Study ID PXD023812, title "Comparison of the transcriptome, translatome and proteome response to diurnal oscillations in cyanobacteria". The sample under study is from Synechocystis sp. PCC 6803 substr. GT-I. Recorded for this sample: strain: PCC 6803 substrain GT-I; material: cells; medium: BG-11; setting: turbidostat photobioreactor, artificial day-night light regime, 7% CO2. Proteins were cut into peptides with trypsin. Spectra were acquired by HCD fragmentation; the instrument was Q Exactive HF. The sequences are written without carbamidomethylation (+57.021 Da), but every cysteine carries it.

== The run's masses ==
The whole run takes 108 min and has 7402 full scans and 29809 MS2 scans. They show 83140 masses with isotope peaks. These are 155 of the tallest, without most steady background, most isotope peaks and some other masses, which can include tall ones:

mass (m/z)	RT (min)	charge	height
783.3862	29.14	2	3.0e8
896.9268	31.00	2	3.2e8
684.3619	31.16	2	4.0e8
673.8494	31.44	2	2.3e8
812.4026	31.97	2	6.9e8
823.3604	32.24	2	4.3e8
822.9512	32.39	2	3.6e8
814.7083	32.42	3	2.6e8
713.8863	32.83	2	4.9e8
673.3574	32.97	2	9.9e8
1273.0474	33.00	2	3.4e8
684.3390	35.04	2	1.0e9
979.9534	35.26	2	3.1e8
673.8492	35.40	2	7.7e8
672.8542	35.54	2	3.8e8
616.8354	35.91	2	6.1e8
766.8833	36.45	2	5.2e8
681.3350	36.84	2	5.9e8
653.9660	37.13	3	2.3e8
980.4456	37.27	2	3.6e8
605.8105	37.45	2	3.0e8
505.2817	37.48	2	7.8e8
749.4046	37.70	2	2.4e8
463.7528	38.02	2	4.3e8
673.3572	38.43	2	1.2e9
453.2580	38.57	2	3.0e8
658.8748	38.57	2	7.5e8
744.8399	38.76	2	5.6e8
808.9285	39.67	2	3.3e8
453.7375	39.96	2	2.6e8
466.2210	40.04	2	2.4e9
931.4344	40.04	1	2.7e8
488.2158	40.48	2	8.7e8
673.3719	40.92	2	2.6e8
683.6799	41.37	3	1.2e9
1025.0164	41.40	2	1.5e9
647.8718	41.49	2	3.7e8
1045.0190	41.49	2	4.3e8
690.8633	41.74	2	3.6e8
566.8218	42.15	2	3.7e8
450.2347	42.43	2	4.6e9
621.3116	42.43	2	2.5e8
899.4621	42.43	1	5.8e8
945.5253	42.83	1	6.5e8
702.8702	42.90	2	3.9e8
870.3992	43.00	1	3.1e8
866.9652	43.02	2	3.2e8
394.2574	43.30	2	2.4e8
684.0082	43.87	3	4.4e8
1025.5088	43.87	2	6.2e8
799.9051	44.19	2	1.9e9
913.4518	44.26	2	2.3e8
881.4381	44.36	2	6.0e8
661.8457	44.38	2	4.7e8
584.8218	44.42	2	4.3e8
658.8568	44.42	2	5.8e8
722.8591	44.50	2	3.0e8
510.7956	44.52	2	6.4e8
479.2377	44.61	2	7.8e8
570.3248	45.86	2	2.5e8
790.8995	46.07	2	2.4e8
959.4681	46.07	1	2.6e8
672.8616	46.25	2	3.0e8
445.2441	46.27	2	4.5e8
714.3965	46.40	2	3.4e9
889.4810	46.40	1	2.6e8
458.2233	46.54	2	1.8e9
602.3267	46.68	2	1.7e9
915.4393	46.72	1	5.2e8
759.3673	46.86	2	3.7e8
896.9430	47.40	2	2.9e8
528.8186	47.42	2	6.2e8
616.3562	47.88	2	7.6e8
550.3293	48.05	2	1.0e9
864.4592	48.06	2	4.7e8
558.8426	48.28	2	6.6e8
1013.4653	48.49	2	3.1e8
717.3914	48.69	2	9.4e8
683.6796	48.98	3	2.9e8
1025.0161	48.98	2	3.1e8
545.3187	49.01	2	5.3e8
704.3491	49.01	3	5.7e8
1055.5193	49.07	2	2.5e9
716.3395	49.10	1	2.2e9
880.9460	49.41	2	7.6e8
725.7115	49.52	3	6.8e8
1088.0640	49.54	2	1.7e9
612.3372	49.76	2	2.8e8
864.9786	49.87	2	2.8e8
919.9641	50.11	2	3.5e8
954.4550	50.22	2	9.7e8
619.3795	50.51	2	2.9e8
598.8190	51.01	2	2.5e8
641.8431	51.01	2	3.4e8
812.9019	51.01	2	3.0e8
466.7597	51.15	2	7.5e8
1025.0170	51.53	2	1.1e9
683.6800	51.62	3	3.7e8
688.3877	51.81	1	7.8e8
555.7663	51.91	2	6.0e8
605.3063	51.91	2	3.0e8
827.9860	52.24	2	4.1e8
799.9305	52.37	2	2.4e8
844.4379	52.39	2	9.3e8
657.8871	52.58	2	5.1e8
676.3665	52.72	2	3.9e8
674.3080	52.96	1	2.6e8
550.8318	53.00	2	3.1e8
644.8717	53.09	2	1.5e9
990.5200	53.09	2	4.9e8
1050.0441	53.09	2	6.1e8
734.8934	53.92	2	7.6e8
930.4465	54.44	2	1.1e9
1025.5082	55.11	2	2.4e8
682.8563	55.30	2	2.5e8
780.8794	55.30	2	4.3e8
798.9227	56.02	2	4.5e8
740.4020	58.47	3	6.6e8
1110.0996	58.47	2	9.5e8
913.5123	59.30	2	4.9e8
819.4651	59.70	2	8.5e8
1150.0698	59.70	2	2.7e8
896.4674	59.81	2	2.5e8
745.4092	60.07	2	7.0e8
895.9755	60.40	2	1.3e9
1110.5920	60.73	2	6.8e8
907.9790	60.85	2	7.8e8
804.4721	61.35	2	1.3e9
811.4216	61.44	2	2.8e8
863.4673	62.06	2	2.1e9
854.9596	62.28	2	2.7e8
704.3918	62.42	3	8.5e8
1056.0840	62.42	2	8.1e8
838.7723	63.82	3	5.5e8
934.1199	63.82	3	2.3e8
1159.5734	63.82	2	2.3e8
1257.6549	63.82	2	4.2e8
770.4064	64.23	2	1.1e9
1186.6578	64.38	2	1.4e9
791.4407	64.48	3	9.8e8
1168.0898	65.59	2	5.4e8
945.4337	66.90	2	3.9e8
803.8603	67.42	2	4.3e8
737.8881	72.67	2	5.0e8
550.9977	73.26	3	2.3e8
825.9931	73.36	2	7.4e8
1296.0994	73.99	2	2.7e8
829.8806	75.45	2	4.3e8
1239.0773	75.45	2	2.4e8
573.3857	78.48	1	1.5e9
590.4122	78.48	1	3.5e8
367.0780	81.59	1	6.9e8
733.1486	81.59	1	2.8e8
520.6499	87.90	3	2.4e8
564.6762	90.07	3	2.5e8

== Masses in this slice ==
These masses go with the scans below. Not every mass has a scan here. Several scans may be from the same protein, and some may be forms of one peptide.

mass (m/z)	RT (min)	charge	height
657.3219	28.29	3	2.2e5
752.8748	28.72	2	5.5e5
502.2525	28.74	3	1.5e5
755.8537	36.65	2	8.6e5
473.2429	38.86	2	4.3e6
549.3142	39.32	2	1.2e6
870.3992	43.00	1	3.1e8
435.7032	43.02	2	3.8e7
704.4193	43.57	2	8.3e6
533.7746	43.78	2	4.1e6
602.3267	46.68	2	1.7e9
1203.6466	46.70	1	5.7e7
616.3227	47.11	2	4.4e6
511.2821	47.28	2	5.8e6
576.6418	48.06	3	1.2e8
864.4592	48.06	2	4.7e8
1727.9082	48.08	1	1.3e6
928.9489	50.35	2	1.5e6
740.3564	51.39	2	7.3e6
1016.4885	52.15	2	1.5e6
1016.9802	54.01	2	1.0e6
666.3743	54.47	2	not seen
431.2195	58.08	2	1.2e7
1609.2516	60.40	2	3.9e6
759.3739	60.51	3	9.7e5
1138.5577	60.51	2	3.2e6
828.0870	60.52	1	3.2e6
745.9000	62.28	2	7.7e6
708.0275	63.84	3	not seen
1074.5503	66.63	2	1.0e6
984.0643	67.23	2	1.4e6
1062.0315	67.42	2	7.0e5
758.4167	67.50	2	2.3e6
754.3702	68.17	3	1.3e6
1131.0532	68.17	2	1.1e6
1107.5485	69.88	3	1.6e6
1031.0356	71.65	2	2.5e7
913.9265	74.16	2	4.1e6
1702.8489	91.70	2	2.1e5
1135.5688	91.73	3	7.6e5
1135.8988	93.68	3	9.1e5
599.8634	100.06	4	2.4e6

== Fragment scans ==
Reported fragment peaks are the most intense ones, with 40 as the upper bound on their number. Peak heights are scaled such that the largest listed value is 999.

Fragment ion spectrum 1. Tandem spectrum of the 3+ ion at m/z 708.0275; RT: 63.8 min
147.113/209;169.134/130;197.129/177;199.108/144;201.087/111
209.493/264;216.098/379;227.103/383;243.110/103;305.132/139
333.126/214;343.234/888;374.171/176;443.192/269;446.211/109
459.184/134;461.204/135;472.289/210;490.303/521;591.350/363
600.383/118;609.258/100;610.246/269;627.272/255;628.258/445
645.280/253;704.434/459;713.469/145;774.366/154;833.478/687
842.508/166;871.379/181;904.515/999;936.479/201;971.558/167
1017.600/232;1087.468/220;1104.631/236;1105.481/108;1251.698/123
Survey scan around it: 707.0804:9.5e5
Labelled peaks: 147.113 [y1 +K], 343.234 [y3 +PV], 490.303 [y4 +F], 591.350 [y5 +T], 704.434 [y6 +I], 833.478 [y7 +E], 904.515 [y8 +A], 1017.600 [y9 +L], 1104.631 [y10 +S], 1251.698 [y11 +F], 243.110 [b3 +AGN], 459.184 [b5 +TD], 645.280 [b7 +SV], 871.379 [b9 +PE], 1105.481 [b11 +FS], 472.289 [y4-H2O], 627.272 [b7-H2O], 628.258 [b7-NH3], 1087.468 [b11-H2O], 169.134 [internal VP-CO], 197.129 [internal VP], 199.108 [internal PE-CO], 201.087 [internal AE], 216.098 [internal NT], 227.103 [internal PE], 374.171 [internal PEF], 461.204 [internal PEFS]
Hits: {"AGNTDSVPEFSLAEITFPVK": 0.99}

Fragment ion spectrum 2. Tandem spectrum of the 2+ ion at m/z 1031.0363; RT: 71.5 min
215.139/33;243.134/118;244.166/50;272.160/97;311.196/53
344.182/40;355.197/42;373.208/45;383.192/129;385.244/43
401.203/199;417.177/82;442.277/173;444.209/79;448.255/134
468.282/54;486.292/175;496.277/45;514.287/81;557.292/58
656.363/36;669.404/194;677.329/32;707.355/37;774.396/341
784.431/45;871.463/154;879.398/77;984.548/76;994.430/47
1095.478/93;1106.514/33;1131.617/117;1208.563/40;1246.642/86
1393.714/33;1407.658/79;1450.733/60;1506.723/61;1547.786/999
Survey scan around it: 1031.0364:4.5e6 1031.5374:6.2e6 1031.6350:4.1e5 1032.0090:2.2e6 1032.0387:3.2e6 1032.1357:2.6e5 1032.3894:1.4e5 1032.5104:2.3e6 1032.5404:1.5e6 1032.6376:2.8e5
Labelled peaks: 442.277 [y4], 669.404 [y7 +GGL], 784.431 [y8 +D], 871.463 [y9 +S], 984.548 [y10 +L], 1131.617 [y11 +F], 1246.642 [y12 +D], 1393.714 [y13 +F], 1450.733 [y14 +G], 1547.786 [y15 +P], 774.396 [y15++], 243.134 [b2 +LE], 344.182 [b3 +T], 401.203 [b4 +G], 514.287 [b5 +I], 1506.723 [b15], 383.192 [b4-H2O], 496.277 [b5-H2O], 215.139 [a2], 373.208 [a4], 486.292 [a5], 272.160 [internal TGI], 417.177 [internal PGFD], 677.329 [internal PGFDFL]
Hits: {"LETGIPGFDFLSDGGLPLGR": 0.99}

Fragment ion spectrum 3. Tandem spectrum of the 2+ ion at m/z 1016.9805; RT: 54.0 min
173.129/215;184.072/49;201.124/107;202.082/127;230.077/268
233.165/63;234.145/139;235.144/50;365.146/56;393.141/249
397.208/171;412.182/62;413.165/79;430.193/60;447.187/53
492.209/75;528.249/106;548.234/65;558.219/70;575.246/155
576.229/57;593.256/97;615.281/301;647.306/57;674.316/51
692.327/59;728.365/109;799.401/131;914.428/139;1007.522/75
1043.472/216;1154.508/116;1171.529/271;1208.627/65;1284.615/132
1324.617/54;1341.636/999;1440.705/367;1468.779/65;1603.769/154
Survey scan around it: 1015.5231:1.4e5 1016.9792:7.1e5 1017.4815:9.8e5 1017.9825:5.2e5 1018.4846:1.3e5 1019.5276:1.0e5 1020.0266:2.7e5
Labelled peaks: 234.145 [y2 +SK], 397.208 [y3 +Y], 528.249 [y4 +M], 615.281 [y5 +S], 728.365 [y6 +L], 799.401 [y7 +A], 914.428 [y8 +D], 1043.472 [y9 +E], 1171.529 [y10 +Q], 1284.615 [y11 +L], 1341.636 [y12 +G], 1440.705 [y13 +V], 1603.769 [y14 +Y], 201.124 [b2 +SL], 430.193 [b4 +N(deam)N], 593.256 [b5 +Y], 692.327 [b6 +V], 1154.508 [y10-NH3], 1324.617 [y12-NH3], 412.182 [b4-H2O], 413.165 [b4-NH3], 575.246 [b5-H2O], 576.229 [b5-NH3], 674.316 [b6-H2O], 173.129 [a2], 202.082 [internal N(deam)N-CO], 230.077 [internal N(deam)N], 393.141 [internal N(deam)NY], 492.209 [internal N(deam)NYV]
Hits: {"SLN(deam)NYVGLQEDALSMYSK": 0.85, "SLNN(deam)YVGLQEDALSMYSK": 0.15}
The fragments leave the site open.

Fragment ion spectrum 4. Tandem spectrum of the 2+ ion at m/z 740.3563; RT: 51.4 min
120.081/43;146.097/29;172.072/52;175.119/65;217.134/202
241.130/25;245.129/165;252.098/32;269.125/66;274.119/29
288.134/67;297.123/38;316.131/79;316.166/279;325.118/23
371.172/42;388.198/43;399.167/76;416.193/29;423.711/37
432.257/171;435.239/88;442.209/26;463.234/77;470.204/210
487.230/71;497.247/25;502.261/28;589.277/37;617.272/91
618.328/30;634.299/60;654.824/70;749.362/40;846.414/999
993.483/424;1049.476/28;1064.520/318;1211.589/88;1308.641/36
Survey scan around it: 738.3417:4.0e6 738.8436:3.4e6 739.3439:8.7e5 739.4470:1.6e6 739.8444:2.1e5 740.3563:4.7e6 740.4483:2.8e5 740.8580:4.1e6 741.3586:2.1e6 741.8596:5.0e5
Labelled peaks: 175.119 [y1 +R], 432.257 [y4 +GTV], 749.362 [y7 +MAD], 846.414 [y8 +P], 423.711 [y8++], 993.483 [y9 +F], 497.247 [y9++], 1064.520 [y10 +A], 1211.589 [y11 +F], 1308.641 [y12 +P], 654.824 [y12++], 172.072 [b2 +GN], 269.125 [b3 +P], 416.193 [b4 +F], 487.230 [b5 +A], 634.299 [b6 +F], 252.098 [b3-NH3], 399.167 [b4-NH3], 470.204 [b5-NH3], 617.272 [b6-NH3], 241.130 [a3], 388.198 [a4], 217.134 [internal PF-CO], 245.129 [internal PF], 316.166 [internal PFA], 463.234 [internal PFAF], 120.081 [Imm-F]
Hits: {"GNPFAFPMADGTVR": 0.98}

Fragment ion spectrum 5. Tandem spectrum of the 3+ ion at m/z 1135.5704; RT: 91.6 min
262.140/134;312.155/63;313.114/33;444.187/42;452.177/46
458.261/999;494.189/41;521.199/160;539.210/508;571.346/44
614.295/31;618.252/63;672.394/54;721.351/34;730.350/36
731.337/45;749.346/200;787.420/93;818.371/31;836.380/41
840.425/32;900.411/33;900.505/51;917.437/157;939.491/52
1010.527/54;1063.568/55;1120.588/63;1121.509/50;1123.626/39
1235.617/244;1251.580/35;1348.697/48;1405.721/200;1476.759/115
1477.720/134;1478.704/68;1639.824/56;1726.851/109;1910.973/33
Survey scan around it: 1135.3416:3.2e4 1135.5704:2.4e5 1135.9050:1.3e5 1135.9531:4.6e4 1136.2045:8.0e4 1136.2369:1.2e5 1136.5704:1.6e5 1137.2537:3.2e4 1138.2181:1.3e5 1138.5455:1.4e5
Labelled peaks: 262.140 [y2 +DK], 458.261 [y4 +PV], 571.346 [y5 +I], 672.394 [y6 +T], 787.420 [y7 +D], 900.505 [y8 +I], 1063.568 [y9 +Y], 1120.588 [y10 +G], 1235.617 [y11 +N(deam)], 1348.697 [y12 +L], 1405.721 [y13 +G], 1476.759 [y14 +A], 1639.824 [y15 +Y], 1726.851 [y16 +S], 1910.973 [y18 +AI], 452.177 [b4-NH3], 539.210 [b5-NH3], 749.346 [b7-NH3], 836.380 [b8-NH3], 312.155 [internal PVD], 444.187 [internal WEQ]
Hits: {"QPENSPLSVWEQVAISYAGLN(deam)GYIDTIPVDK": 0.99}

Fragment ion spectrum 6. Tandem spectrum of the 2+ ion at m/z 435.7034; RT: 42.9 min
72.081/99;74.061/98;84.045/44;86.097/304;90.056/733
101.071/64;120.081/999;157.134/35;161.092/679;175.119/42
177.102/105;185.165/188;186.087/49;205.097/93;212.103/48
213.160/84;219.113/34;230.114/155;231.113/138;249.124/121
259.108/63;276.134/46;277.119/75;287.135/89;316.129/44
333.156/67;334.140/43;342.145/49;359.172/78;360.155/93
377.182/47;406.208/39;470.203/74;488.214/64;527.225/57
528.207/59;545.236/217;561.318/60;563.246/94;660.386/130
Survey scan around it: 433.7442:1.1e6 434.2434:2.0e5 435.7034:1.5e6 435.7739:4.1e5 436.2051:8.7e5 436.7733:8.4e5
Labelled peaks: 90.056 [y1 +A], 161.092 [y2 +A], 277.119 [b2 +EF], 563.246 [b5 +TQG], 259.108 [b2-H2O], 360.155 [b3-H2O], 488.214 [b4-H2O], 545.236 [b5-H2O], 249.124 [a2], 177.102 [internal GF-CO], 186.087 [internal QG], 205.097 [internal GF], 212.103 [internal TQ-H2O], 219.113 [internal FA], 230.114 [internal TQ], 276.134 [internal GFA], 287.135 [internal TQG], 333.156 [internal QGF], 359.172 [internal FTQ-H2O], 377.182 [internal FTQ], 74.061 [Imm-T], 84.045 [Imm-E-H2O], 101.071 [Imm-Q], 120.081 [Imm-F]
Hits: {"EFTQGFAA": 0.99}

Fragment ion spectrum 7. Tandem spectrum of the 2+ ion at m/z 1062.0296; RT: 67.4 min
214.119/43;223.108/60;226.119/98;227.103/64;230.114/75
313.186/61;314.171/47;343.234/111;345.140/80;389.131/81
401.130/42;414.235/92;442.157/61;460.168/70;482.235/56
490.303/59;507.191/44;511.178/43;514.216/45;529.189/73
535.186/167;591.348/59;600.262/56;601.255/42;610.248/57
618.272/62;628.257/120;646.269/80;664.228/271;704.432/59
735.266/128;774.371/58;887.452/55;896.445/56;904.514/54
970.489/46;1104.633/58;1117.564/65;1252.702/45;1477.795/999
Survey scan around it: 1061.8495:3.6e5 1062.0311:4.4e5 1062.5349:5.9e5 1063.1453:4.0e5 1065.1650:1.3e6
Relative to scan 1, the neutral mass is about 0.98 Da heavier. Recurring here: scan 1's y3, y4, y5, y6, y8 and y10. Shifted by that mass: scan 1's b5 to 460.168, b7 to 646.269.
Labelled peaks: 343.234 [y3 +PVK], 490.303 [y4 +F], 591.348 [y5 +T], 704.432 [y6 +I], 904.514 [y8 +AE], 1104.633 [y10 +SL], 1477.795 [y13 +PEF], 345.140 [b4], 460.168 [b5 +D], 646.269 [b7 +SV], 442.157 [b5-H2O], 529.189 [b6-H2O], 628.257 [b7-H2O], 618.272 [a7], 227.103 [internal PE], 314.171 [internal LAE], 389.131 [internal GN(deam)TD]
Hits: {"AGN(deam)TDSVPEFSLAEITFPVK": 0.85}

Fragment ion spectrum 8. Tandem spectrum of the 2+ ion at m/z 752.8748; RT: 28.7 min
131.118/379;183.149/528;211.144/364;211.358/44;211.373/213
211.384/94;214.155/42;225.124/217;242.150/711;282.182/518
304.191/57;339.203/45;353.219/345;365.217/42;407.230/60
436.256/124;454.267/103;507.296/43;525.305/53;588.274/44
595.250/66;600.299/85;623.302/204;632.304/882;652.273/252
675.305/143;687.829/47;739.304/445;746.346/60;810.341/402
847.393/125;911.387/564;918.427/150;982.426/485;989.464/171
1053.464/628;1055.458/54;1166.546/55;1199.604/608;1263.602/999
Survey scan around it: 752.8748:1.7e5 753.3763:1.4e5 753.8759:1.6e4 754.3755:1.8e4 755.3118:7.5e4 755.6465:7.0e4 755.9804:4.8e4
Labelled peaks: 595.250 [y5], 652.273 [y6 +G], 739.304 [y7 +S], 810.341 [y8 +A], 911.387 [y9 +T], 982.426 [y10 +A], 1053.464 [y11 +A], 1166.546 [y12 +L], 1263.602 [y13 +P], 632.304 [y13++], 242.150 [b2 +IQ], 339.203 [b3 +P], 588.274 [y6-CH4SO], 675.305 [y7-CH4SO], 746.346 [y8-CH4SO], 847.393 [y9-CH4SO], 918.427 [y10-CH4SO], 989.464 [y11-CH4SO], 1199.604 [y13-CH4SO], 623.302 [y13-H2O++], 225.124 [b2-NH3], 214.155 [a2], 183.149 [internal PL-CO], 211.144 [internal PL], 282.182 [internal PLA], 353.219 [internal PLAA], 454.267 [internal PLAAT], 525.305 [internal PLAATA]
Hits: {"IQPLAATASGGEM(ox)SR": 0.99}

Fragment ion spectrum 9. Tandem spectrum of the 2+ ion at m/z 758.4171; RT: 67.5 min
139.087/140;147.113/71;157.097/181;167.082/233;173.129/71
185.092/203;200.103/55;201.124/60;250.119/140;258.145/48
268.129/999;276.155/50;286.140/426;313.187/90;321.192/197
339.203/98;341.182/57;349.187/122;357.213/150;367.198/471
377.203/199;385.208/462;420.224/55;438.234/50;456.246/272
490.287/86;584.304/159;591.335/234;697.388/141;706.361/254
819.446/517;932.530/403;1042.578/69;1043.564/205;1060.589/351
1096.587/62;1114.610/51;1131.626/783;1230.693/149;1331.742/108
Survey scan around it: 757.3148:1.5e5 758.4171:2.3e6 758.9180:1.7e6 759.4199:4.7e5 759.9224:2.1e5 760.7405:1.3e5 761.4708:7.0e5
Labelled peaks: 147.113 [y1 +K], 276.155 [y2 +E], 377.203 [y3 +T], 490.287 [y4 +L], 591.335 [y5 +T], 706.361 [y6 +D], 819.446 [y7 +I], 932.530 [y8 +I], 1060.589 [y9 +Q], 1131.626 [y10 +A], 1230.693 [y11 +V], 1331.742 [y12 +T], 185.092 [b2 +(+26)-AS], 286.140 [b3 +T], 385.208 [b4 +V], 456.246 [b5 +A], 584.304 [b6 +Q], 697.388 [b7 +I], 1042.578 [y9-H2O], 1043.564 [y9-NH3], 167.082 [b2-H2O], 268.129 [b3-H2O], 367.198 [b4-H2O], 438.234 [b5-H2O], 157.097 [a2], 258.145 [a3], 357.213 [a4], 173.129 [internal TV-CO], 200.103 [internal AQ], 201.124 [internal TV], 313.187 [internal AQI]
Hits: {"(+26)-ASTVAQIIDTLTEK": 0.90}

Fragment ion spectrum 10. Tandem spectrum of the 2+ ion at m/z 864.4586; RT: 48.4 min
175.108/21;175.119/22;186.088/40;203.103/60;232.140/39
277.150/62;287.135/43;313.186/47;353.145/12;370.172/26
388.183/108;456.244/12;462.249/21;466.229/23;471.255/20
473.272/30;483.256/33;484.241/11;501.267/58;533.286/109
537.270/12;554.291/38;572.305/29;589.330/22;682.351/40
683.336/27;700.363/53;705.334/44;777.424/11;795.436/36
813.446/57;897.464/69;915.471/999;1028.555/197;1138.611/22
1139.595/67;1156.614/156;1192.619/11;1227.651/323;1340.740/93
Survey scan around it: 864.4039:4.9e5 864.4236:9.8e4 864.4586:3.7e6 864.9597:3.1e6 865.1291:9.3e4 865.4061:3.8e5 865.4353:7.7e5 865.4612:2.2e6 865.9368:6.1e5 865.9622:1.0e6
Labelled peaks: 175.119 [y1 +R], 232.140 [y2 +G], 462.249 [y4 +MV], 533.286 [y5 +A], 705.334 [y7 +GD], 915.471 [y9 +PI], 1028.555 [y10 +I], 1156.614 [y11 +Q], 1227.651 [y12 +A], 1340.740 [y13 +I], 203.103 [b2 +TT], 388.183 [b4 +GQ], 501.267 [b5 +I], 572.305 [b6 +A], 700.363 [b7 +Q], 813.446 [b8 +I], 897.464 [y9-H2O], 1138.611 [y11-H2O], 1139.595 [y11-NH3], 370.172 [b4-H2O], 483.256 [b5-H2O], 484.241 [b5-NH3], 554.291 [b6-H2O], 682.351 [b7-H2O], 683.336 [b7-NH3], 795.436 [b8-H2O], 175.108 [a2], 473.272 [a5], 186.088 [internal GQ], 287.135 [internal TGQ], 313.186 [internal QIA]
Hits: {"TTGQIAQIPIGDAMVGR": 0.99}

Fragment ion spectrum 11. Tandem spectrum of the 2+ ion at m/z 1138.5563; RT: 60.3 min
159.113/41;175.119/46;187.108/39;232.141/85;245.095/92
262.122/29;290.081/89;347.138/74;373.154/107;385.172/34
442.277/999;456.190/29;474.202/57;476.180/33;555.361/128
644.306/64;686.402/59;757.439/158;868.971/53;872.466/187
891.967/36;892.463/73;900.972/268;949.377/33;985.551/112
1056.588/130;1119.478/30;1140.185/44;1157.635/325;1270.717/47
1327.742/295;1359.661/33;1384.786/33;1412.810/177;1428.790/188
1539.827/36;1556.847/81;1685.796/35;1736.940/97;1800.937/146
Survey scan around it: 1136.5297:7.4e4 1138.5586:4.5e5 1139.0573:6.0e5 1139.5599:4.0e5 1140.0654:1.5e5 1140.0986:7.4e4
Labelled peaks: 175.119 [y1 +R], 232.141 [y2 +G], 442.277 [y4 +PI], 555.361 [y5 +I], 686.402 [y6 +M], 757.439 [y7 +A], 872.466 [y8 +D], 985.551 [y9 +I], 1056.588 [y10 +A], 1157.635 [y11 +T], 1270.717 [y12 +I], 1327.742 [y13 +G], 1428.790 [y14 +T], 1556.847 [y15 +Q], 1800.937 [y17 +PM(ox)], 900.972 [y17++], 187.108 [b2 +SV], 347.138 [b3 +C], 476.180 [b4 +E], 949.377 [b8], 1119.478 [b10 +GI], 1539.827 [y15-NH3], 1736.940 [y17-CH4SO], 868.971 [y17-CH4SO++], 891.967 [y17-H2O++], 892.463 [y17-NH3++], 159.113 [a2], 245.095 [internal PM(ox)], 290.081 [internal CE], 373.154 [internal PM(ox)Q], 474.202 [internal PM(ox)QT], 644.306 [internal PM(ox)QTGI]
Hits: {"SVCEPM(ox)QTGITAIDAMIPIGR": 0.99}

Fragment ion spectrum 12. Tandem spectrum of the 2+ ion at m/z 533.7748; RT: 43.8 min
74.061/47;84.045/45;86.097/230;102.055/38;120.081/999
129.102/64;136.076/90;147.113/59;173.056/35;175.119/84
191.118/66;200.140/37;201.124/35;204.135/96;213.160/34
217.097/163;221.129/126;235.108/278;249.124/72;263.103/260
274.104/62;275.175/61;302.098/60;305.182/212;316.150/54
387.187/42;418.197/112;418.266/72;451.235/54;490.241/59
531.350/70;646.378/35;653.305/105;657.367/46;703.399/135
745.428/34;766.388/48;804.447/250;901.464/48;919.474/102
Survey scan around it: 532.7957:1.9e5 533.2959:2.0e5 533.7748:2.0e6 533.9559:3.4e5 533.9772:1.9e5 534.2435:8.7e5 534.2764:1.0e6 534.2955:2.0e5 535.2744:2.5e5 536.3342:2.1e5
Labelled peaks: 147.113 [y1 +K], 204.135 [y2 +G], 305.182 [y3 +T], 418.266 [y4 +L], 531.350 [y5 +L], 646.378 [y6 +D], 703.399 [y7 +G], 804.447 [y8 +T], 919.474 [y9 +D], 263.103 [b2 +FD], 129.102 [y1-H2O], 901.464 [y9-H2O], 451.235 [y9-H2O++], 235.108 [a2], 173.056 [internal GD], 274.104 [internal DTG], 387.187 [internal TGDL], 74.061 [Imm-T], 86.097 [Imm-L/I], 120.081 [Imm-F]
Hits: {"FDTGDLLTGK": 0.99}

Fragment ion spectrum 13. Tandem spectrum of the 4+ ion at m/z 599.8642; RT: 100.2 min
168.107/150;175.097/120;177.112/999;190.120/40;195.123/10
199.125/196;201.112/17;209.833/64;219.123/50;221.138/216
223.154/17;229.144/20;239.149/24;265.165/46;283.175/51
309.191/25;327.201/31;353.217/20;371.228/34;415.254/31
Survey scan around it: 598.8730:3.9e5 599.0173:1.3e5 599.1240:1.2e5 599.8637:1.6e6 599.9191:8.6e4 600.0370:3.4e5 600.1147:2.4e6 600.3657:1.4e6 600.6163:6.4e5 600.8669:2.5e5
Labelled peaks: none
Hits: unidentified

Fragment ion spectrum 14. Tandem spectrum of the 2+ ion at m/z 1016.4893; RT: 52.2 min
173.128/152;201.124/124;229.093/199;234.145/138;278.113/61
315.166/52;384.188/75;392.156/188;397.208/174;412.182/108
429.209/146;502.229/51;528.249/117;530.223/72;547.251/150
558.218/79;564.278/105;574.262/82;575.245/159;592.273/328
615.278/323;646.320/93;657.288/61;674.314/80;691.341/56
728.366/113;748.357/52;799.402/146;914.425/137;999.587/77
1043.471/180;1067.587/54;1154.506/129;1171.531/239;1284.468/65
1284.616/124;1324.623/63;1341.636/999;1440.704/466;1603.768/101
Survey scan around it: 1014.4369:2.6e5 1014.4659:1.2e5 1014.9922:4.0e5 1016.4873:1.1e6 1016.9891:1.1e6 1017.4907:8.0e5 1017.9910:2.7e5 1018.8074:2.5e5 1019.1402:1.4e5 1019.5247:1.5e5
Relative to scan 3, this peptide measures about 0.98 Da lighter. Shared peaks include scan 3's y7, y8, y9, y10, y11, y12, y13 and y14. Moved by the same mass: that scan's b4 to 429.209, b5 to 592.273, b6 to 691.341.
Labelled peaks: 234.145 [y2 +SK], 397.208 [y3 +Y], 528.249 [y4 +M], 615.278 [y5 +S], 728.366 [y6 +L], 799.402 [y7 +A], 914.425 [y8 +D], 1043.471 [y9 +E], 1171.531 [y10 +Q], 1284.616 [y11 +L], 1341.636 [y12 +G], 1440.704 [y13 +V], 1603.768 [y14 +Y], 201.124 [b2 +SL], 315.166 [b3 +N], 429.209 [b4 +N], 592.273 [b5 +Y], 691.341 [b6 +V], 748.357 [b7 +G], 1154.506 [y10-NH3], 412.182 [b4-NH3], 574.262 [b5-H2O], 575.245 [b5-NH3], 674.314 [b6-NH3], 173.128 [a2], 564.278 [a5], 229.093 [internal NN], 278.113 [internal NY], 392.156 [internal NNY]
Hits: {"SLNNYVGLQEDALSMYSK": 0.99}

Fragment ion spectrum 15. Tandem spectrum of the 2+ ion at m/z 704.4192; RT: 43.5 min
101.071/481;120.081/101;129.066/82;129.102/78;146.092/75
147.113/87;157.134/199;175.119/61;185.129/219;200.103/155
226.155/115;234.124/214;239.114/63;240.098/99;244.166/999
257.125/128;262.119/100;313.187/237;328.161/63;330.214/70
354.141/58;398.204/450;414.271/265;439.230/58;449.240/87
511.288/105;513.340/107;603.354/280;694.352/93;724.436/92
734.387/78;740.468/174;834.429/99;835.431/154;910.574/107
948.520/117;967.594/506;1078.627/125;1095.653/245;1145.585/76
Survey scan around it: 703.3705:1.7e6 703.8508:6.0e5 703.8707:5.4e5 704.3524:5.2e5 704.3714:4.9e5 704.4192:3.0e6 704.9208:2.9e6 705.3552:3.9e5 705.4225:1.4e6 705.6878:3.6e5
Labelled peaks: 147.113 [y1 +K], 244.166 [y2 +P], 414.271 [y4 +GI], 513.340 [y5 +V], 740.468 [y7 +NL], 910.574 [y9 +GI], 967.594 [y10 +G], 1095.653 [y11 +Q], 185.129 [b2 +IA], 313.187 [b3 +Q], 129.102 [y1-H2O], 226.155 [y2-H2O], 1078.627 [y11-NH3], 157.134 [a2], 200.103 [internal AQ], 257.125 [internal QQ], 328.161 [internal AQQ], 101.071 [Imm-Q]
Hits: {"IAQQGGINLVGIPK": 0.99}

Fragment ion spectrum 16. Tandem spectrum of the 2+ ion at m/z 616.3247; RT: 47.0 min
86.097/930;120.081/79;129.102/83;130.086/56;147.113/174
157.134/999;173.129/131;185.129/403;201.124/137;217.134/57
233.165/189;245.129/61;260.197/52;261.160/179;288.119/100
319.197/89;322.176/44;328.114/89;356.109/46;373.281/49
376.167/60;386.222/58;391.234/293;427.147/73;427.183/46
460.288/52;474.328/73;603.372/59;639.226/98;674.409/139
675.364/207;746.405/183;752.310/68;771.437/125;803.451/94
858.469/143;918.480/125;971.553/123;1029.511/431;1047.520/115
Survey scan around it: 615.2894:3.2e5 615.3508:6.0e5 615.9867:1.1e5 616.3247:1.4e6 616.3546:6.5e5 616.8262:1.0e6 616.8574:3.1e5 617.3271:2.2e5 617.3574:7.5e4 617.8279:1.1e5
Labelled peaks: 147.113 [y1 +K], 260.197 [y2 +L], 373.281 [y3 +L], 474.328 [y4 +T], 603.372 [y5 +E], 674.409 [y6 +A], 803.451 [y7 +E], 918.480 [y8 +D], 1047.520 [y9 +T(fo)], 185.129 [b2 +AL], 129.102 [y1-H2O], 130.086 [y1-NH3], 1029.511 [y9-H2O], 157.134 [a2], 86.097 [Imm-L/I]
Hits: {"ALT(fo)DEAETLLK": 0.90}

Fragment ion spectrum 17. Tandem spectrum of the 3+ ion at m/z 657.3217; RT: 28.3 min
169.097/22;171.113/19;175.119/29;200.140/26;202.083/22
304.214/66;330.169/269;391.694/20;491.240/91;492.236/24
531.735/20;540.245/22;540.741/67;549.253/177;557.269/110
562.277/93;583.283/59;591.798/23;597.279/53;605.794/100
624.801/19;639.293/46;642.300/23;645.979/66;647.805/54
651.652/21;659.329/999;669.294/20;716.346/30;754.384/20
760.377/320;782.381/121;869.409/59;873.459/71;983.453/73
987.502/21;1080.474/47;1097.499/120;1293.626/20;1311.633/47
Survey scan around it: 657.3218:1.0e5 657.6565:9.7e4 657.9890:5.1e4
Labelled peaks: 175.119 [y1 +R], 491.240 [y4 +AMN], 562.277 [y5 +A], 659.329 [y6 +P], 330.169 [y6++], 760.377 [y7 +T], 873.459 [y8 +L], 987.502 [y9 +N], 171.113 [b2 +LG], 557.269 [b5 +DRD], 782.381 [b7 +PQ], 391.694 [b7++], 869.409 [b8 +S], 983.453 [b9 +N], 492.236 [b9++], 1097.499 [b10 +N], 549.253 [b10++], 605.794 [b11++ +L], 1311.633 [b12 +T], 642.300 [y6-NH3], 540.245 [b5-NH3], 1080.474 [b10-NH3], 540.741 [b10-NH3++], 597.279 [b11-NH3++], 1293.626 [b12-H2O], 647.805 [b12-NH3++], 754.384 [a7], 651.652 [precursor-NH3+++], 169.097 [internal PA], 202.083 [internal SN]
Hits: {"LGDRDPQSNNLTPAAMNR": 0.99}

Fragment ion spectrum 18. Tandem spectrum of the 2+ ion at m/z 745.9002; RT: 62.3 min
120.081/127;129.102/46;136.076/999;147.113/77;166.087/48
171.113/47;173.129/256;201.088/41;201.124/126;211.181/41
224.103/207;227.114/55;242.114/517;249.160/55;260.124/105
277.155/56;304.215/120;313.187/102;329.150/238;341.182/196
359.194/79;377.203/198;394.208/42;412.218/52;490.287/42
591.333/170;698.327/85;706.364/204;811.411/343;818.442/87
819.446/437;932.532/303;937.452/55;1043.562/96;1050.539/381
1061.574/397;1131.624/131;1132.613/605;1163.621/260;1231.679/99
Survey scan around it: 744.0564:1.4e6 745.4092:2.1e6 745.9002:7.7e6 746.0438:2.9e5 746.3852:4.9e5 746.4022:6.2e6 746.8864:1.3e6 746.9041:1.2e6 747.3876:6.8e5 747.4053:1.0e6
Compared with scan 9, the neutral mass is about 25.03 Da lighter. Shared peaks include scan 9's y1, y3, y4, y5, y6, y7 and y8.
Labelled peaks: 147.113 [y1 +K], 377.203 [y3 +TE], 490.287 [y4 +L], 591.333 [y5 +T], 706.364 [y6 +D], 819.446 [y7 +I], 932.532 [y8 +I], 1061.574 [y9 +Q(deam)], 1132.613 [y10 +A], 1231.679 [y11 +V], 260.124 [b3 +AST], 359.194 [b4 +V], 129.102 [y1-H2O], 1043.562 [y9-H2O], 242.114 [b3-H2O], 341.182 [b4-H2O], 412.218 [b5-H2O], 171.113 [internal VA], 173.129 [internal TV-CO], 201.088 [internal AQ(deam)], 201.124 [internal TV]
Hits: {"ASTVAQ(deam)IIDTLTEK": 0.99}

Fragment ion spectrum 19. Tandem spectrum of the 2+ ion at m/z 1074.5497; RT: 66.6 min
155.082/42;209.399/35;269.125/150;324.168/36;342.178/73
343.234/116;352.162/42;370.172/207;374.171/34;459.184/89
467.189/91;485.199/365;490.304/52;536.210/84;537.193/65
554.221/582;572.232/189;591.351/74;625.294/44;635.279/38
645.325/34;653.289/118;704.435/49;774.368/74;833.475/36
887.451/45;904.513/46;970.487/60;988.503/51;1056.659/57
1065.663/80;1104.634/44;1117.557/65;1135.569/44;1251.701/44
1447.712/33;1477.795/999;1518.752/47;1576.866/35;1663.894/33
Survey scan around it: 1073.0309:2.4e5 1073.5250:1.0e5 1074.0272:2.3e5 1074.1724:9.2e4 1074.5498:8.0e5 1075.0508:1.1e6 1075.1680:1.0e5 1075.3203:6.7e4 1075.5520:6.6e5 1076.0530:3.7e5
Compared with scan 1, the neutral mass is about 26.02 Da heavier. The peaks in common include that scan's y3, y4, y5, y6, y7, y8, y10 and y11. Shifted by that mass: scan 1's b5 to 485.199.
Labelled peaks: 343.234 [y3 +PVK], 490.304 [y4 +F], 591.351 [y5 +T], 704.435 [y6 +I], 833.475 [y7 +E], 904.513 [y8 +A], 1104.634 [y10 +SL], 1251.701 [y11 +F], 1477.795 [y13 +PE], 1576.866 [y14 +V], 1663.894 [y15 +S], 155.082 [b2 +(+26)-AG], 269.125 [b3 +N], 370.172 [b4 +T], 485.199 [b5 +D], 572.232 [b6 +S], 988.503 [y18-H2O++], 352.162 [b4-H2O], 467.189 [b5-H2O], 554.221 [b6-H2O], 653.289 [b7-H2O], 342.178 [a4], 374.171 [internal PEF], 645.325 [internal PEFSLA]
Hits: {"(+26)-AGNTDSVPEFSLAEITFPVK": 0.90}

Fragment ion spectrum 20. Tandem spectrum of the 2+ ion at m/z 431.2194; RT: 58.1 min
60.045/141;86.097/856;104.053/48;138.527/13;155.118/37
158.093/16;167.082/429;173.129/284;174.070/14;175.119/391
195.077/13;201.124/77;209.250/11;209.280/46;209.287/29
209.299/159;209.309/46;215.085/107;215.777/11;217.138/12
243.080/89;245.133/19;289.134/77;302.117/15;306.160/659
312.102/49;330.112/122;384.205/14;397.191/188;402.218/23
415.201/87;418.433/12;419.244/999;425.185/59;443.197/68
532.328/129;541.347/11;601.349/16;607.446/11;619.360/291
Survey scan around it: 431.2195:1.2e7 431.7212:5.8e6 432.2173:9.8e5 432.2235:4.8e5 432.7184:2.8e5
Labelled peaks: 175.119 [y1 +R], 306.160 [y2 +M], 419.244 [y3 +L], 532.328 [y4 +L], 619.360 [y5 +S], 243.080 [b2 +(pyro)-QM], 330.112 [b3 +S], 443.197 [b4 +L], 158.093 [y1-NH3], 289.134 [y2-NH3], 402.218 [y3-NH3], 601.349 [y5-H2O], 312.102 [b3-H2O], 425.185 [b4-H2O], 215.085 [a2], 302.117 [a3], 415.201 [a4], 173.129 [internal SL-CO], 201.124 [internal SL], 217.138 [internal LM-CO], 245.133 [internal LM], 60.045 [Imm-S], 86.097 [Imm-L/I], 104.053 [Imm-M]
Hits: {"(pyro)-QMSLLMR": 0.99}

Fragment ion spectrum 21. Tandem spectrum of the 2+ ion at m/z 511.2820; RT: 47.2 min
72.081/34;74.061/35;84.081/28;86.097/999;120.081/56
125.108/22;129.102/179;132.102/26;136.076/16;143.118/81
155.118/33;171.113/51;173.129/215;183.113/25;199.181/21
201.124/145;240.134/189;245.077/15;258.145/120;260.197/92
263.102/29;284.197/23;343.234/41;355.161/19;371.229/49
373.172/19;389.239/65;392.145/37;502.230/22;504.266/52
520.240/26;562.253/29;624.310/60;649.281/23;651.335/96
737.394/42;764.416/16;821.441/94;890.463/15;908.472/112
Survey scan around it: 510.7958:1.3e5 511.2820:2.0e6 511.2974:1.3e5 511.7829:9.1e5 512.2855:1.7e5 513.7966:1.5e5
Labelled peaks: 132.102 [y1 +I], 260.197 [y2 +K], 389.239 [y3 +E], 504.266 [y4 +D], 651.335 [y5 +F], 764.416 [y6 +L], 821.441 [y7 +G], 908.472 [y8 +S], 201.124 [b2 +LS], 258.145 [b3 +G], 371.229 [b4 +L], 890.463 [b8], 183.113 [b2-H2O], 240.134 [b3-H2O], 173.129 [a2], 343.234 [a4], 143.118 [internal GL-CO], 171.113 [internal GL], 245.077 [internal DE], 263.102 [internal FD], 355.161 [internal DEK-H2O], 373.172 [internal DEK], 392.145 [internal FDE], 520.240 [internal FDEK], 84.081 [Imm-K-NH3], 86.097 [Imm-L/I], 120.081 [Imm-F]
Hits: {"LSGLFDEKI": 0.99}

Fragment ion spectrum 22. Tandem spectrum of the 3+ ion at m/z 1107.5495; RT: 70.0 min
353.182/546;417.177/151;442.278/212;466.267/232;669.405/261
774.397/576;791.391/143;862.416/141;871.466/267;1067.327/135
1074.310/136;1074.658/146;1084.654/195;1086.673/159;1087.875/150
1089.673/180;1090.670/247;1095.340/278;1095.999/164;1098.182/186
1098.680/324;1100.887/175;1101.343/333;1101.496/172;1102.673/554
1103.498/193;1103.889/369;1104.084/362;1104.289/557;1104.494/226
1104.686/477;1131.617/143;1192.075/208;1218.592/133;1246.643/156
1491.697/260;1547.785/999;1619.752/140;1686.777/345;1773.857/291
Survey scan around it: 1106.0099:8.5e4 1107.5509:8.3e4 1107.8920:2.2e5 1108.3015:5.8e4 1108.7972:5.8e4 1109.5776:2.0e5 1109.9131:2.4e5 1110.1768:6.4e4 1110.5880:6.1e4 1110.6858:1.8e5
Compared with scan 2, this peptide measures about 1259.57 Da heavier. The peaks in common include that scan's y4, y7, y9, y11, y12, y15 and y15++. Moved by the same mass: that scan's b5 to 1773.857 (b16 here).
Labelled peaks: 442.278 [y4], 669.405 [y7 +GGL], 871.466 [y9 +SD], 1131.617 [y11 +FL], 1246.643 [y12 +D], 1547.785 [y15 +PGF], 774.397 [y15++], 1773.857 [b16], 417.177 [internal PGFD]
Hits: {"MIDQETDGIEKLETGIPGFDFLSDGGLPLGR": 0.60}

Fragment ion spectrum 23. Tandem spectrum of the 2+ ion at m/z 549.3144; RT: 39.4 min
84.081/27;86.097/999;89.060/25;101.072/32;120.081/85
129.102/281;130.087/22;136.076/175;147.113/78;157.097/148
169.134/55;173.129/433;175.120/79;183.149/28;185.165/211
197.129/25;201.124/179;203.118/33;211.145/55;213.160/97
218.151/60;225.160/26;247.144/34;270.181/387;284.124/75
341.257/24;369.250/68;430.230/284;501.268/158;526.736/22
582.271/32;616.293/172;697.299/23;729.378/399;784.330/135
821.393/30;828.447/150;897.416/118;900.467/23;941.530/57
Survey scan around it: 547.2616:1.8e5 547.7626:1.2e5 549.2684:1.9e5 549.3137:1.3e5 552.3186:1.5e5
Labelled peaks: 147.113 [y1 +K], 430.230 [y4 +PAD], 501.268 [y5 +A], 616.293 [y6 +D], 729.378 [y7 +L], 828.447 [y8 +V], 941.530 [y9 +L], 157.097 [b2 +GV], 270.181 [b3 +L], 369.250 [b4 +V], 130.087 [y1-NH3], 129.102 [a2], 341.257 [a4], 185.165 [internal VL-CO], 213.160 [internal VL], 284.124 [internal DAP], 84.081 [Imm-K-NH3], 86.097 [Imm-L/I]
Hits: {"GVLVLDAPADK": 0.99}

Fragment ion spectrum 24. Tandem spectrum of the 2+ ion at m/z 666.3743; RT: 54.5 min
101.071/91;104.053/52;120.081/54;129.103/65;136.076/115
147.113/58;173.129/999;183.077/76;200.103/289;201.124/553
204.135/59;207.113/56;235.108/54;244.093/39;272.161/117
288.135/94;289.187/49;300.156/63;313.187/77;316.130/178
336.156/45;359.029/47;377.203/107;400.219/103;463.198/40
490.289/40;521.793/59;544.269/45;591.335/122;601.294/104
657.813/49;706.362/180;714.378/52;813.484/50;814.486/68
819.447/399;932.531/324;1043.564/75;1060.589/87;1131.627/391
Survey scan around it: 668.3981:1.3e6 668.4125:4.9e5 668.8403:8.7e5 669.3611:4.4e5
Against scan 18, the neutral mass is about 159.05 Da lighter. Recurring here: that scan's y1, y3, y4, y5, y6, y7 and y8.
Labelled peaks: 147.113 [y1 +K], 377.203 [y3 +TE], 490.289 [y4 +L], 591.335 [y5 +T], 706.362 [y6 +D], 819.447 [y7 +I], 932.531 [y8 +I], 1060.589 [y9 +Q], 1131.627 [y10 +A], 201.124 [b2 +TV], 272.161 [b3 +A], 400.219 [b4 +Q], 129.103 [y1-H2O], 1043.564 [y9-NH3], 521.793 [y9-H2O++], 173.129 [a2], 200.103 [internal AQ], 313.187 [internal AQI], 101.071 [Imm-Q]
Hits: {"TVAQIIDTLTEK": 0.99}

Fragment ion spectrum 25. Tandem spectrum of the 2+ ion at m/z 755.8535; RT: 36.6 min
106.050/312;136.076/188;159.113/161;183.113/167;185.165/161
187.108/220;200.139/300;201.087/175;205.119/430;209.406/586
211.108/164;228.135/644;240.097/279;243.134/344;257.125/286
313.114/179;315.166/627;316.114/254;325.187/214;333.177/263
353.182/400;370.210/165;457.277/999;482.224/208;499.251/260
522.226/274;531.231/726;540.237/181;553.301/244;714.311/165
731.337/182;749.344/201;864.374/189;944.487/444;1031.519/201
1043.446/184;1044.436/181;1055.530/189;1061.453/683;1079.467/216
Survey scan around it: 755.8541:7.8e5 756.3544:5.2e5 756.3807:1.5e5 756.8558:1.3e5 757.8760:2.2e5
Labelled peaks: 106.050 [y1 +S], 205.119 [y2 +V], 333.177 [y3 +Q], 257.125 [b2 +QQ], 370.210 [b3 +I], 499.251 [b4 +E], 749.344 [b6 +SY], 864.374 [b7 +D], 1079.467 [b9 +QS], 187.108 [y2-H2O], 315.166 [y3-H2O], 240.097 [b2-NH3], 353.182 [b3-NH3], 482.224 [b4-NH3], 731.337 [b6-H2O], 1061.453 [b9-H2O], 200.139 [internal VQ-CO], 228.135 [internal VQ], 243.134 [internal IE], 136.076 [Imm-Y]
Hits: {"QQIESYDQSVQVS": 0.99}

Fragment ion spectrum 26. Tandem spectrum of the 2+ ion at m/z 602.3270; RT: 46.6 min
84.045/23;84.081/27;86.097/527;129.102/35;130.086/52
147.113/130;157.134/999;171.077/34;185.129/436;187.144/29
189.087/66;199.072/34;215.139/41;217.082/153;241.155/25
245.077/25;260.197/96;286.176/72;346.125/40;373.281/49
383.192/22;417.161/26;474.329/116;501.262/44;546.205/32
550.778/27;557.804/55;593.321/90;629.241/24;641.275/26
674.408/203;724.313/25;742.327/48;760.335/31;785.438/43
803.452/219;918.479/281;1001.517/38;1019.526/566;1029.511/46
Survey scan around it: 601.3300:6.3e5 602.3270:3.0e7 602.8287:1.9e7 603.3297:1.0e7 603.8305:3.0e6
Relative to scan 16, the neutral mass is about 28.00 Da lighter. Recurring here: that scan's b2, y1, y2, y3, y4, y6, y7 and y8. Shifted by that mass: scan 16's y9 to 1019.526.
Labelled peaks: 147.113 [y1 +K], 260.197 [y2 +L], 373.281 [y3 +L], 474.329 [y4 +T], 674.408 [y6 +AE], 803.452 [y7 +E], 918.479 [y8 +D], 1019.526 [y9 +T], 185.129 [b2 +AL], 286.176 [b3 +T], 129.102 [y1-H2O], 130.086 [y1-NH3], 785.438 [y7-H2O], 1001.517 [y9-H2O], 501.262 [y9-H2O++], 557.804 [y10-H2O++], 383.192 [b4-H2O], 157.134 [a2], 593.321 [precursor-H2O++], 187.144 [internal LT-CO], 189.087 [internal TD-CO], 199.072 [internal TD-H2O], 215.139 [internal LT], 217.082 [internal TD], 245.077 [internal DE], 346.125 [internal TDE], 417.161 [internal TDEA], 84.045 [Imm-E-H2O], 84.081 [Imm-K-NH3], 86.097 [Imm-L/I]
Hits: {"ALTDEAETLLK": 0.99}

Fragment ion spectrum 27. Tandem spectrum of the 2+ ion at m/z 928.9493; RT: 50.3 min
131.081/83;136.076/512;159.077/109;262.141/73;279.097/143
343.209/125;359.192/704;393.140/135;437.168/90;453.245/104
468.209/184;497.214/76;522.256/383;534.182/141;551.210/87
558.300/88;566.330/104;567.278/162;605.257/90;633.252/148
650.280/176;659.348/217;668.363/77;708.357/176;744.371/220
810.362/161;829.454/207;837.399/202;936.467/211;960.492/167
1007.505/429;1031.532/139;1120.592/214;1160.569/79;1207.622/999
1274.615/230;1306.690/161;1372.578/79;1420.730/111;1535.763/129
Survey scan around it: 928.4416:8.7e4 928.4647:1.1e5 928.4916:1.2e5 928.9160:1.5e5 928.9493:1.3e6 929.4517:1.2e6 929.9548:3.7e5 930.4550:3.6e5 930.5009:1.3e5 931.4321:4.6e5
Labelled peaks: 262.141 [y2 +DK], 359.192 [y3 +P], 522.256 [y4 +Y], 708.357 [y6 +SV], 837.399 [y7 +E], 936.467 [y8 +V], 1007.505 [y9 +A], 1120.592 [y10 +L], 1207.622 [y11 +S], 1306.690 [y12 +V], 1420.730 [y13 +N], 1535.763 [y14 +D], 159.077 [b2 +SA], 437.168 [b4 +YD], 551.210 [b5 +N], 650.280 [b6 +V], 534.182 [b5-NH3], 633.252 [b6-NH3], 131.081 [a2], 279.097 [internal YD], 393.140 [internal YDN], 136.076 [Imm-Y]
Hits: {"SAYDNVSLAVESVYPDK": 0.99}

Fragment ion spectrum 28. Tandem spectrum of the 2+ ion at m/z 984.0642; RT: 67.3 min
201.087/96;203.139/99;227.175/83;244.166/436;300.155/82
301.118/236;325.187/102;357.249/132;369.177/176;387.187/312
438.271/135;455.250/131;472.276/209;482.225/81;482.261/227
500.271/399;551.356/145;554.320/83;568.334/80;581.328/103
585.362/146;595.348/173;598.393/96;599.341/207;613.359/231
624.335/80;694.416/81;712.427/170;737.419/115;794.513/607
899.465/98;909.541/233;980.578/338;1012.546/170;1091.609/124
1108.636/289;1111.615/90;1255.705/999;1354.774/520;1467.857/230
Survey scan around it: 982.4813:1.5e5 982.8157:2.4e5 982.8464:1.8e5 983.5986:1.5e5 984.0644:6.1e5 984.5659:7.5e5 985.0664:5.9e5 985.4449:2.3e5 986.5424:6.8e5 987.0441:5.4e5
Labelled peaks: 244.166 [y2 +PK], 357.249 [y3 +L], 598.393 [y5 +QL], 794.513 [y7 +PV], 909.541 [y8 +D], 980.578 [y9 +A], 1108.636 [y10 +Q], 1255.705 [y11 +F], 1354.774 [y12 +V], 1467.857 [y13 +L], 387.187 [b4], 500.271 [b5 +L], 613.359 [b6 +L], 712.427 [b7 +V], 1091.609 [y10-NH3], 369.177 [b4-H2O], 482.261 [b5-H2O], 595.348 [b6-H2O], 694.416 [b7-H2O], 472.276 [a5], 585.362 [a6], 227.175 [internal LL], 325.187 [internal PVQ], 438.271 [internal PVQL], 551.356 [internal PVQLL]
Hits: {"LGSELLVFQADPVQLLPK": 0.98}

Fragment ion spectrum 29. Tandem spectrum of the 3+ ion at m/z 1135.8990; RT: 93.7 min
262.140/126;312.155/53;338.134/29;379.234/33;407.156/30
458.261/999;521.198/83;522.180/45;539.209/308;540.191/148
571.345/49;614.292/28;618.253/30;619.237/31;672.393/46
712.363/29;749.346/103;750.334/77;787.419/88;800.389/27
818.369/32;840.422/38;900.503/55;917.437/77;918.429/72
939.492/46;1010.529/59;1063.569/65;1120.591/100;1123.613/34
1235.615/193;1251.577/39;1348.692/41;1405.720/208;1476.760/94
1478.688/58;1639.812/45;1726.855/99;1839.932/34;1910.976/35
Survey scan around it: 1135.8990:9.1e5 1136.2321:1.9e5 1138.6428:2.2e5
Relative to scan 5, this peptide measures about 0.99 Da heavier. Recurring here: that scan's y10, y11, y12, y13, y14, y15, y16 and y18.
Labelled peaks: 262.140 [y2 +DK], 458.261 [y4 +PV], 571.345 [y5 +I], 672.393 [y6 +T], 787.419 [y7 +D], 900.503 [y8 +I], 1063.569 [y9 +Y], 1120.591 [y10 +G], 1235.615 [y11 +N(deam)], 1348.692 [y12 +L], 1405.720 [y13 +G], 1476.760 [y14 +A], 1639.812 [y15 +Y], 1726.855 [y16 +S], 1839.932 [y17 +I], 1910.976 [y18 +A], 338.134 [b3-NH3], 539.209 [b5-H2O], 540.191 [b5-NH3], 749.346 [b7-H2O], 750.334 [b7-NH3], 1478.688 [b13-NH3], 312.155 [internal PVD], 712.363 [internal PLSVWE]
Hits: {"QPEN(deam)SPLSVWEQVAISYAGLN(deam)GYIDTIPVDK": 0.90}

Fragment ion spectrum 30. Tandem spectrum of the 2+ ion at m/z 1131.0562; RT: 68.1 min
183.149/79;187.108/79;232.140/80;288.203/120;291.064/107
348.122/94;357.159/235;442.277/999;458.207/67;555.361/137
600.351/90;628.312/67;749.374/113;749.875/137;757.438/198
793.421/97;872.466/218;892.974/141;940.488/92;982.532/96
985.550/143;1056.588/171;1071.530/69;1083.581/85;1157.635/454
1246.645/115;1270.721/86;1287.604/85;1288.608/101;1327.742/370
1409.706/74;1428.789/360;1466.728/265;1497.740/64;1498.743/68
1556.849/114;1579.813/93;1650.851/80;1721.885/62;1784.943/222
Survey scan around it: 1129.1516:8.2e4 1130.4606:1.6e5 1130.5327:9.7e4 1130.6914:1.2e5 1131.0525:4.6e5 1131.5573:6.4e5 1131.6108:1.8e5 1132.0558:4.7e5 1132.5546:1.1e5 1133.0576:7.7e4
Labelled peaks: 232.140 [y2 +GR], 442.277 [y4 +PI], 555.361 [y5 +I], 757.438 [y7 +AM], 872.466 [y8 +D], 985.550 [y9 +I], 1056.588 [y10 +A], 1157.635 [y11 +T], 1270.721 [y12 +I], 1327.742 [y13 +G], 1428.789 [y14 +T], 1556.849 [y15 +Q], 1784.943 [y17 +PM], 892.974 [y17++], 187.108 [b2 +SV], 357.159 [internal PMQ], 458.207 [internal PMQT], 628.312 [internal PMQTGI]
Hits: {"SVCEPMQTGITAIDAMIPIGR at M+1": 0.85}

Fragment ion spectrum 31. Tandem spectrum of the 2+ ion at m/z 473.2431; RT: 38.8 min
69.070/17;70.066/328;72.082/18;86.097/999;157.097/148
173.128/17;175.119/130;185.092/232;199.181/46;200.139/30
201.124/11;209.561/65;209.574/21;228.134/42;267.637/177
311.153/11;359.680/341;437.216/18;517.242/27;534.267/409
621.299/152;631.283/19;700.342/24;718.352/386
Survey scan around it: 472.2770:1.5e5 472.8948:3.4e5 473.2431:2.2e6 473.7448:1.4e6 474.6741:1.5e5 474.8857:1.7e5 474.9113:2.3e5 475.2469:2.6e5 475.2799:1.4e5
Labelled peaks: 175.119 [y1 +R], 437.216 [y3 +FD], 534.267 [y4 +P], 267.637 [y4++], 621.299 [y5 +S], 311.153 [y5++], 718.352 [y6 +P], 359.680 [y6++], 228.134 [b3 +GGI], 517.242 [y4-NH3], 700.342 [y6-H2O], 200.139 [a3], 157.097 [internal PS-CO], 185.092 [internal PS], 70.066 [Imm-P], 86.097 [Imm-L/I]
Hits: {"GGIPSPFDR": 0.99}

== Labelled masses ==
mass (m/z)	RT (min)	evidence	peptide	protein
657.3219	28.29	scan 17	LGDRDPQSNNLTPAAMNR	ppx
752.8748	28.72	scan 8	IQPLAATASGGEM(ox)SR	recN
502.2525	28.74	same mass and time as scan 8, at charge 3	IQPLAATASGGEM(ox)SR	recN
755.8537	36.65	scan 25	QQIESYDQSVQVS	atpA
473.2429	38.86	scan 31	GGIPSPFDR	pfkA1
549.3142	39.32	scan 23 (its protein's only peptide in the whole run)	GVLVLDAPADK	Slr2013 protein (P73233) (rests on one peptide)
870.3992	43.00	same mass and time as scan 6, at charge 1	EFTQGFAA	atpA
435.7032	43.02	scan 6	EFTQGFAA	atpA
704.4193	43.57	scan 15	IAQQGGINLVGIPK	pfkA1
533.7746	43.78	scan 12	FDTGDLLTGK	phrA
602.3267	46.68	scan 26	ALTDEAETLLK	atpA
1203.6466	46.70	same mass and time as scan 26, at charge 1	ALTDEAETLLK	atpA
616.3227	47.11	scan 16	ALT(fo)DEAETLLK	atpA
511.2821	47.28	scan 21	LSGLFDEKI	kaiC3
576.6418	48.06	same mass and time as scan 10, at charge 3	TTGQIAQIPIGDAMVGR	atpA
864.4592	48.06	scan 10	TTGQIAQIPIGDAMVGR	atpA
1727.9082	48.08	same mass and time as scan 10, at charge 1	TTGQIAQIPIGDAMVGR	atpA
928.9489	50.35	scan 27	SAYDNVSLAVESVYPDK	nrtD
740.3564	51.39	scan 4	GNPFAFPMADGTVR	pfkA1
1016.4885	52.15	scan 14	SLNNYVGLQEDALSMYSK	tyrS
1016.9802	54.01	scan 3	SLN(deam)NYVGLQEDALSMYSK (site uncertain)	tyrS
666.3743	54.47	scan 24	TVAQIIDTLTEK	atpA
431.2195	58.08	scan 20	(pyro)-QMSLLMR	atpA
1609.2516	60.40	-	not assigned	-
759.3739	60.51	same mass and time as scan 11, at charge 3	SVCEPM(ox)QTGITAIDAMIPIGR	atpA
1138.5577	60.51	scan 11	SVCEPM(ox)QTGITAIDAMIPIGR	atpA
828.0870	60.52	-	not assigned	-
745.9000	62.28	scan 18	ASTVAQ(deam)IIDTLTEK	atpA
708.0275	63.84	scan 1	AGNTDSVPEFSLAEITFPVK	tyrS
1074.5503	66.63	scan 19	(+26)-AGNTDSVPEFSLAEITFPVK	tyrS
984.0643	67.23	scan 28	LGSELLVFQADPVQLLPK	phrA
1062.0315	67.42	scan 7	AGN(deam)TDSVPEFSLAEITFPVK	tyrS
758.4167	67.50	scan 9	(+26)-ASTVAQIIDTLTEK	atpA
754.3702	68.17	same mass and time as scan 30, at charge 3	SVCEPMQTGITAIDAMIPIGR at M+1	atpA
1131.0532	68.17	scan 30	SVCEPMQTGITAIDAMIPIGR at M+1	atpA
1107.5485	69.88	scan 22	MIDQETDGIEKLETGIPGFDFLSDGGLPLGR (uncertain)	kaiC3, if the peptide is right
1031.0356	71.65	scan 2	LETGIPGFDFLSDGGLPLGR	kaiC3
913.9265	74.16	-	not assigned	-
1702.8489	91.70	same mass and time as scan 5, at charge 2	QPENSPLSVWEQVAISYAGLN(deam)GYIDTIPVDK	atpA
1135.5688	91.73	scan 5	QPENSPLSVWEQVAISYAGLN(deam)GYIDTIPVDK	atpA
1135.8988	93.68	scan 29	QPEN(deam)SPLSVWEQVAISYAGLN(deam)GYIDTIPVDK	atpA
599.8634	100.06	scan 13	not assigned	-

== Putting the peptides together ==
- Scans 1, 3, 7, 14 and 19: 2 peptides of Tyrosine--tRNA ligase (tyrS, P73141). These scans cover residues 240-257 and 322-341 of its 404 residues.
- Scans 2 and 21: 2 peptides of Circadian clock protein KaiC3 (kaiC3, P74503). These scans cover residues 12-31 and 497-505 of its 505 residues. Scan 22 may belong here too.
- Scans 4, 15 and 31: 3 peptides of ATP-dependent 6-phosphofructokinase 1 (pfkA1, P72830). These scans cover residues 80-93, 126-139 and 288-296 of its 361 residues.
- Scans 5, 6, 9, 10, 11, 16, 18, 20, 24, 25, 26, 29 and 30: 9 peptides of ATP synthase subunit alpha (atpA, P27179). These scans cover residues 15-27, 91-107, 142-162, 203-216, 273-279, 423-453, 481-491 and 496-503 of its 503 residues.
- Scans 12 and 28: 2 peptides of Deoxyribodipyrimidine photo-lyase (phrA, Q55081). These scans cover residues 83-100 and 446-455 of its 488 residues.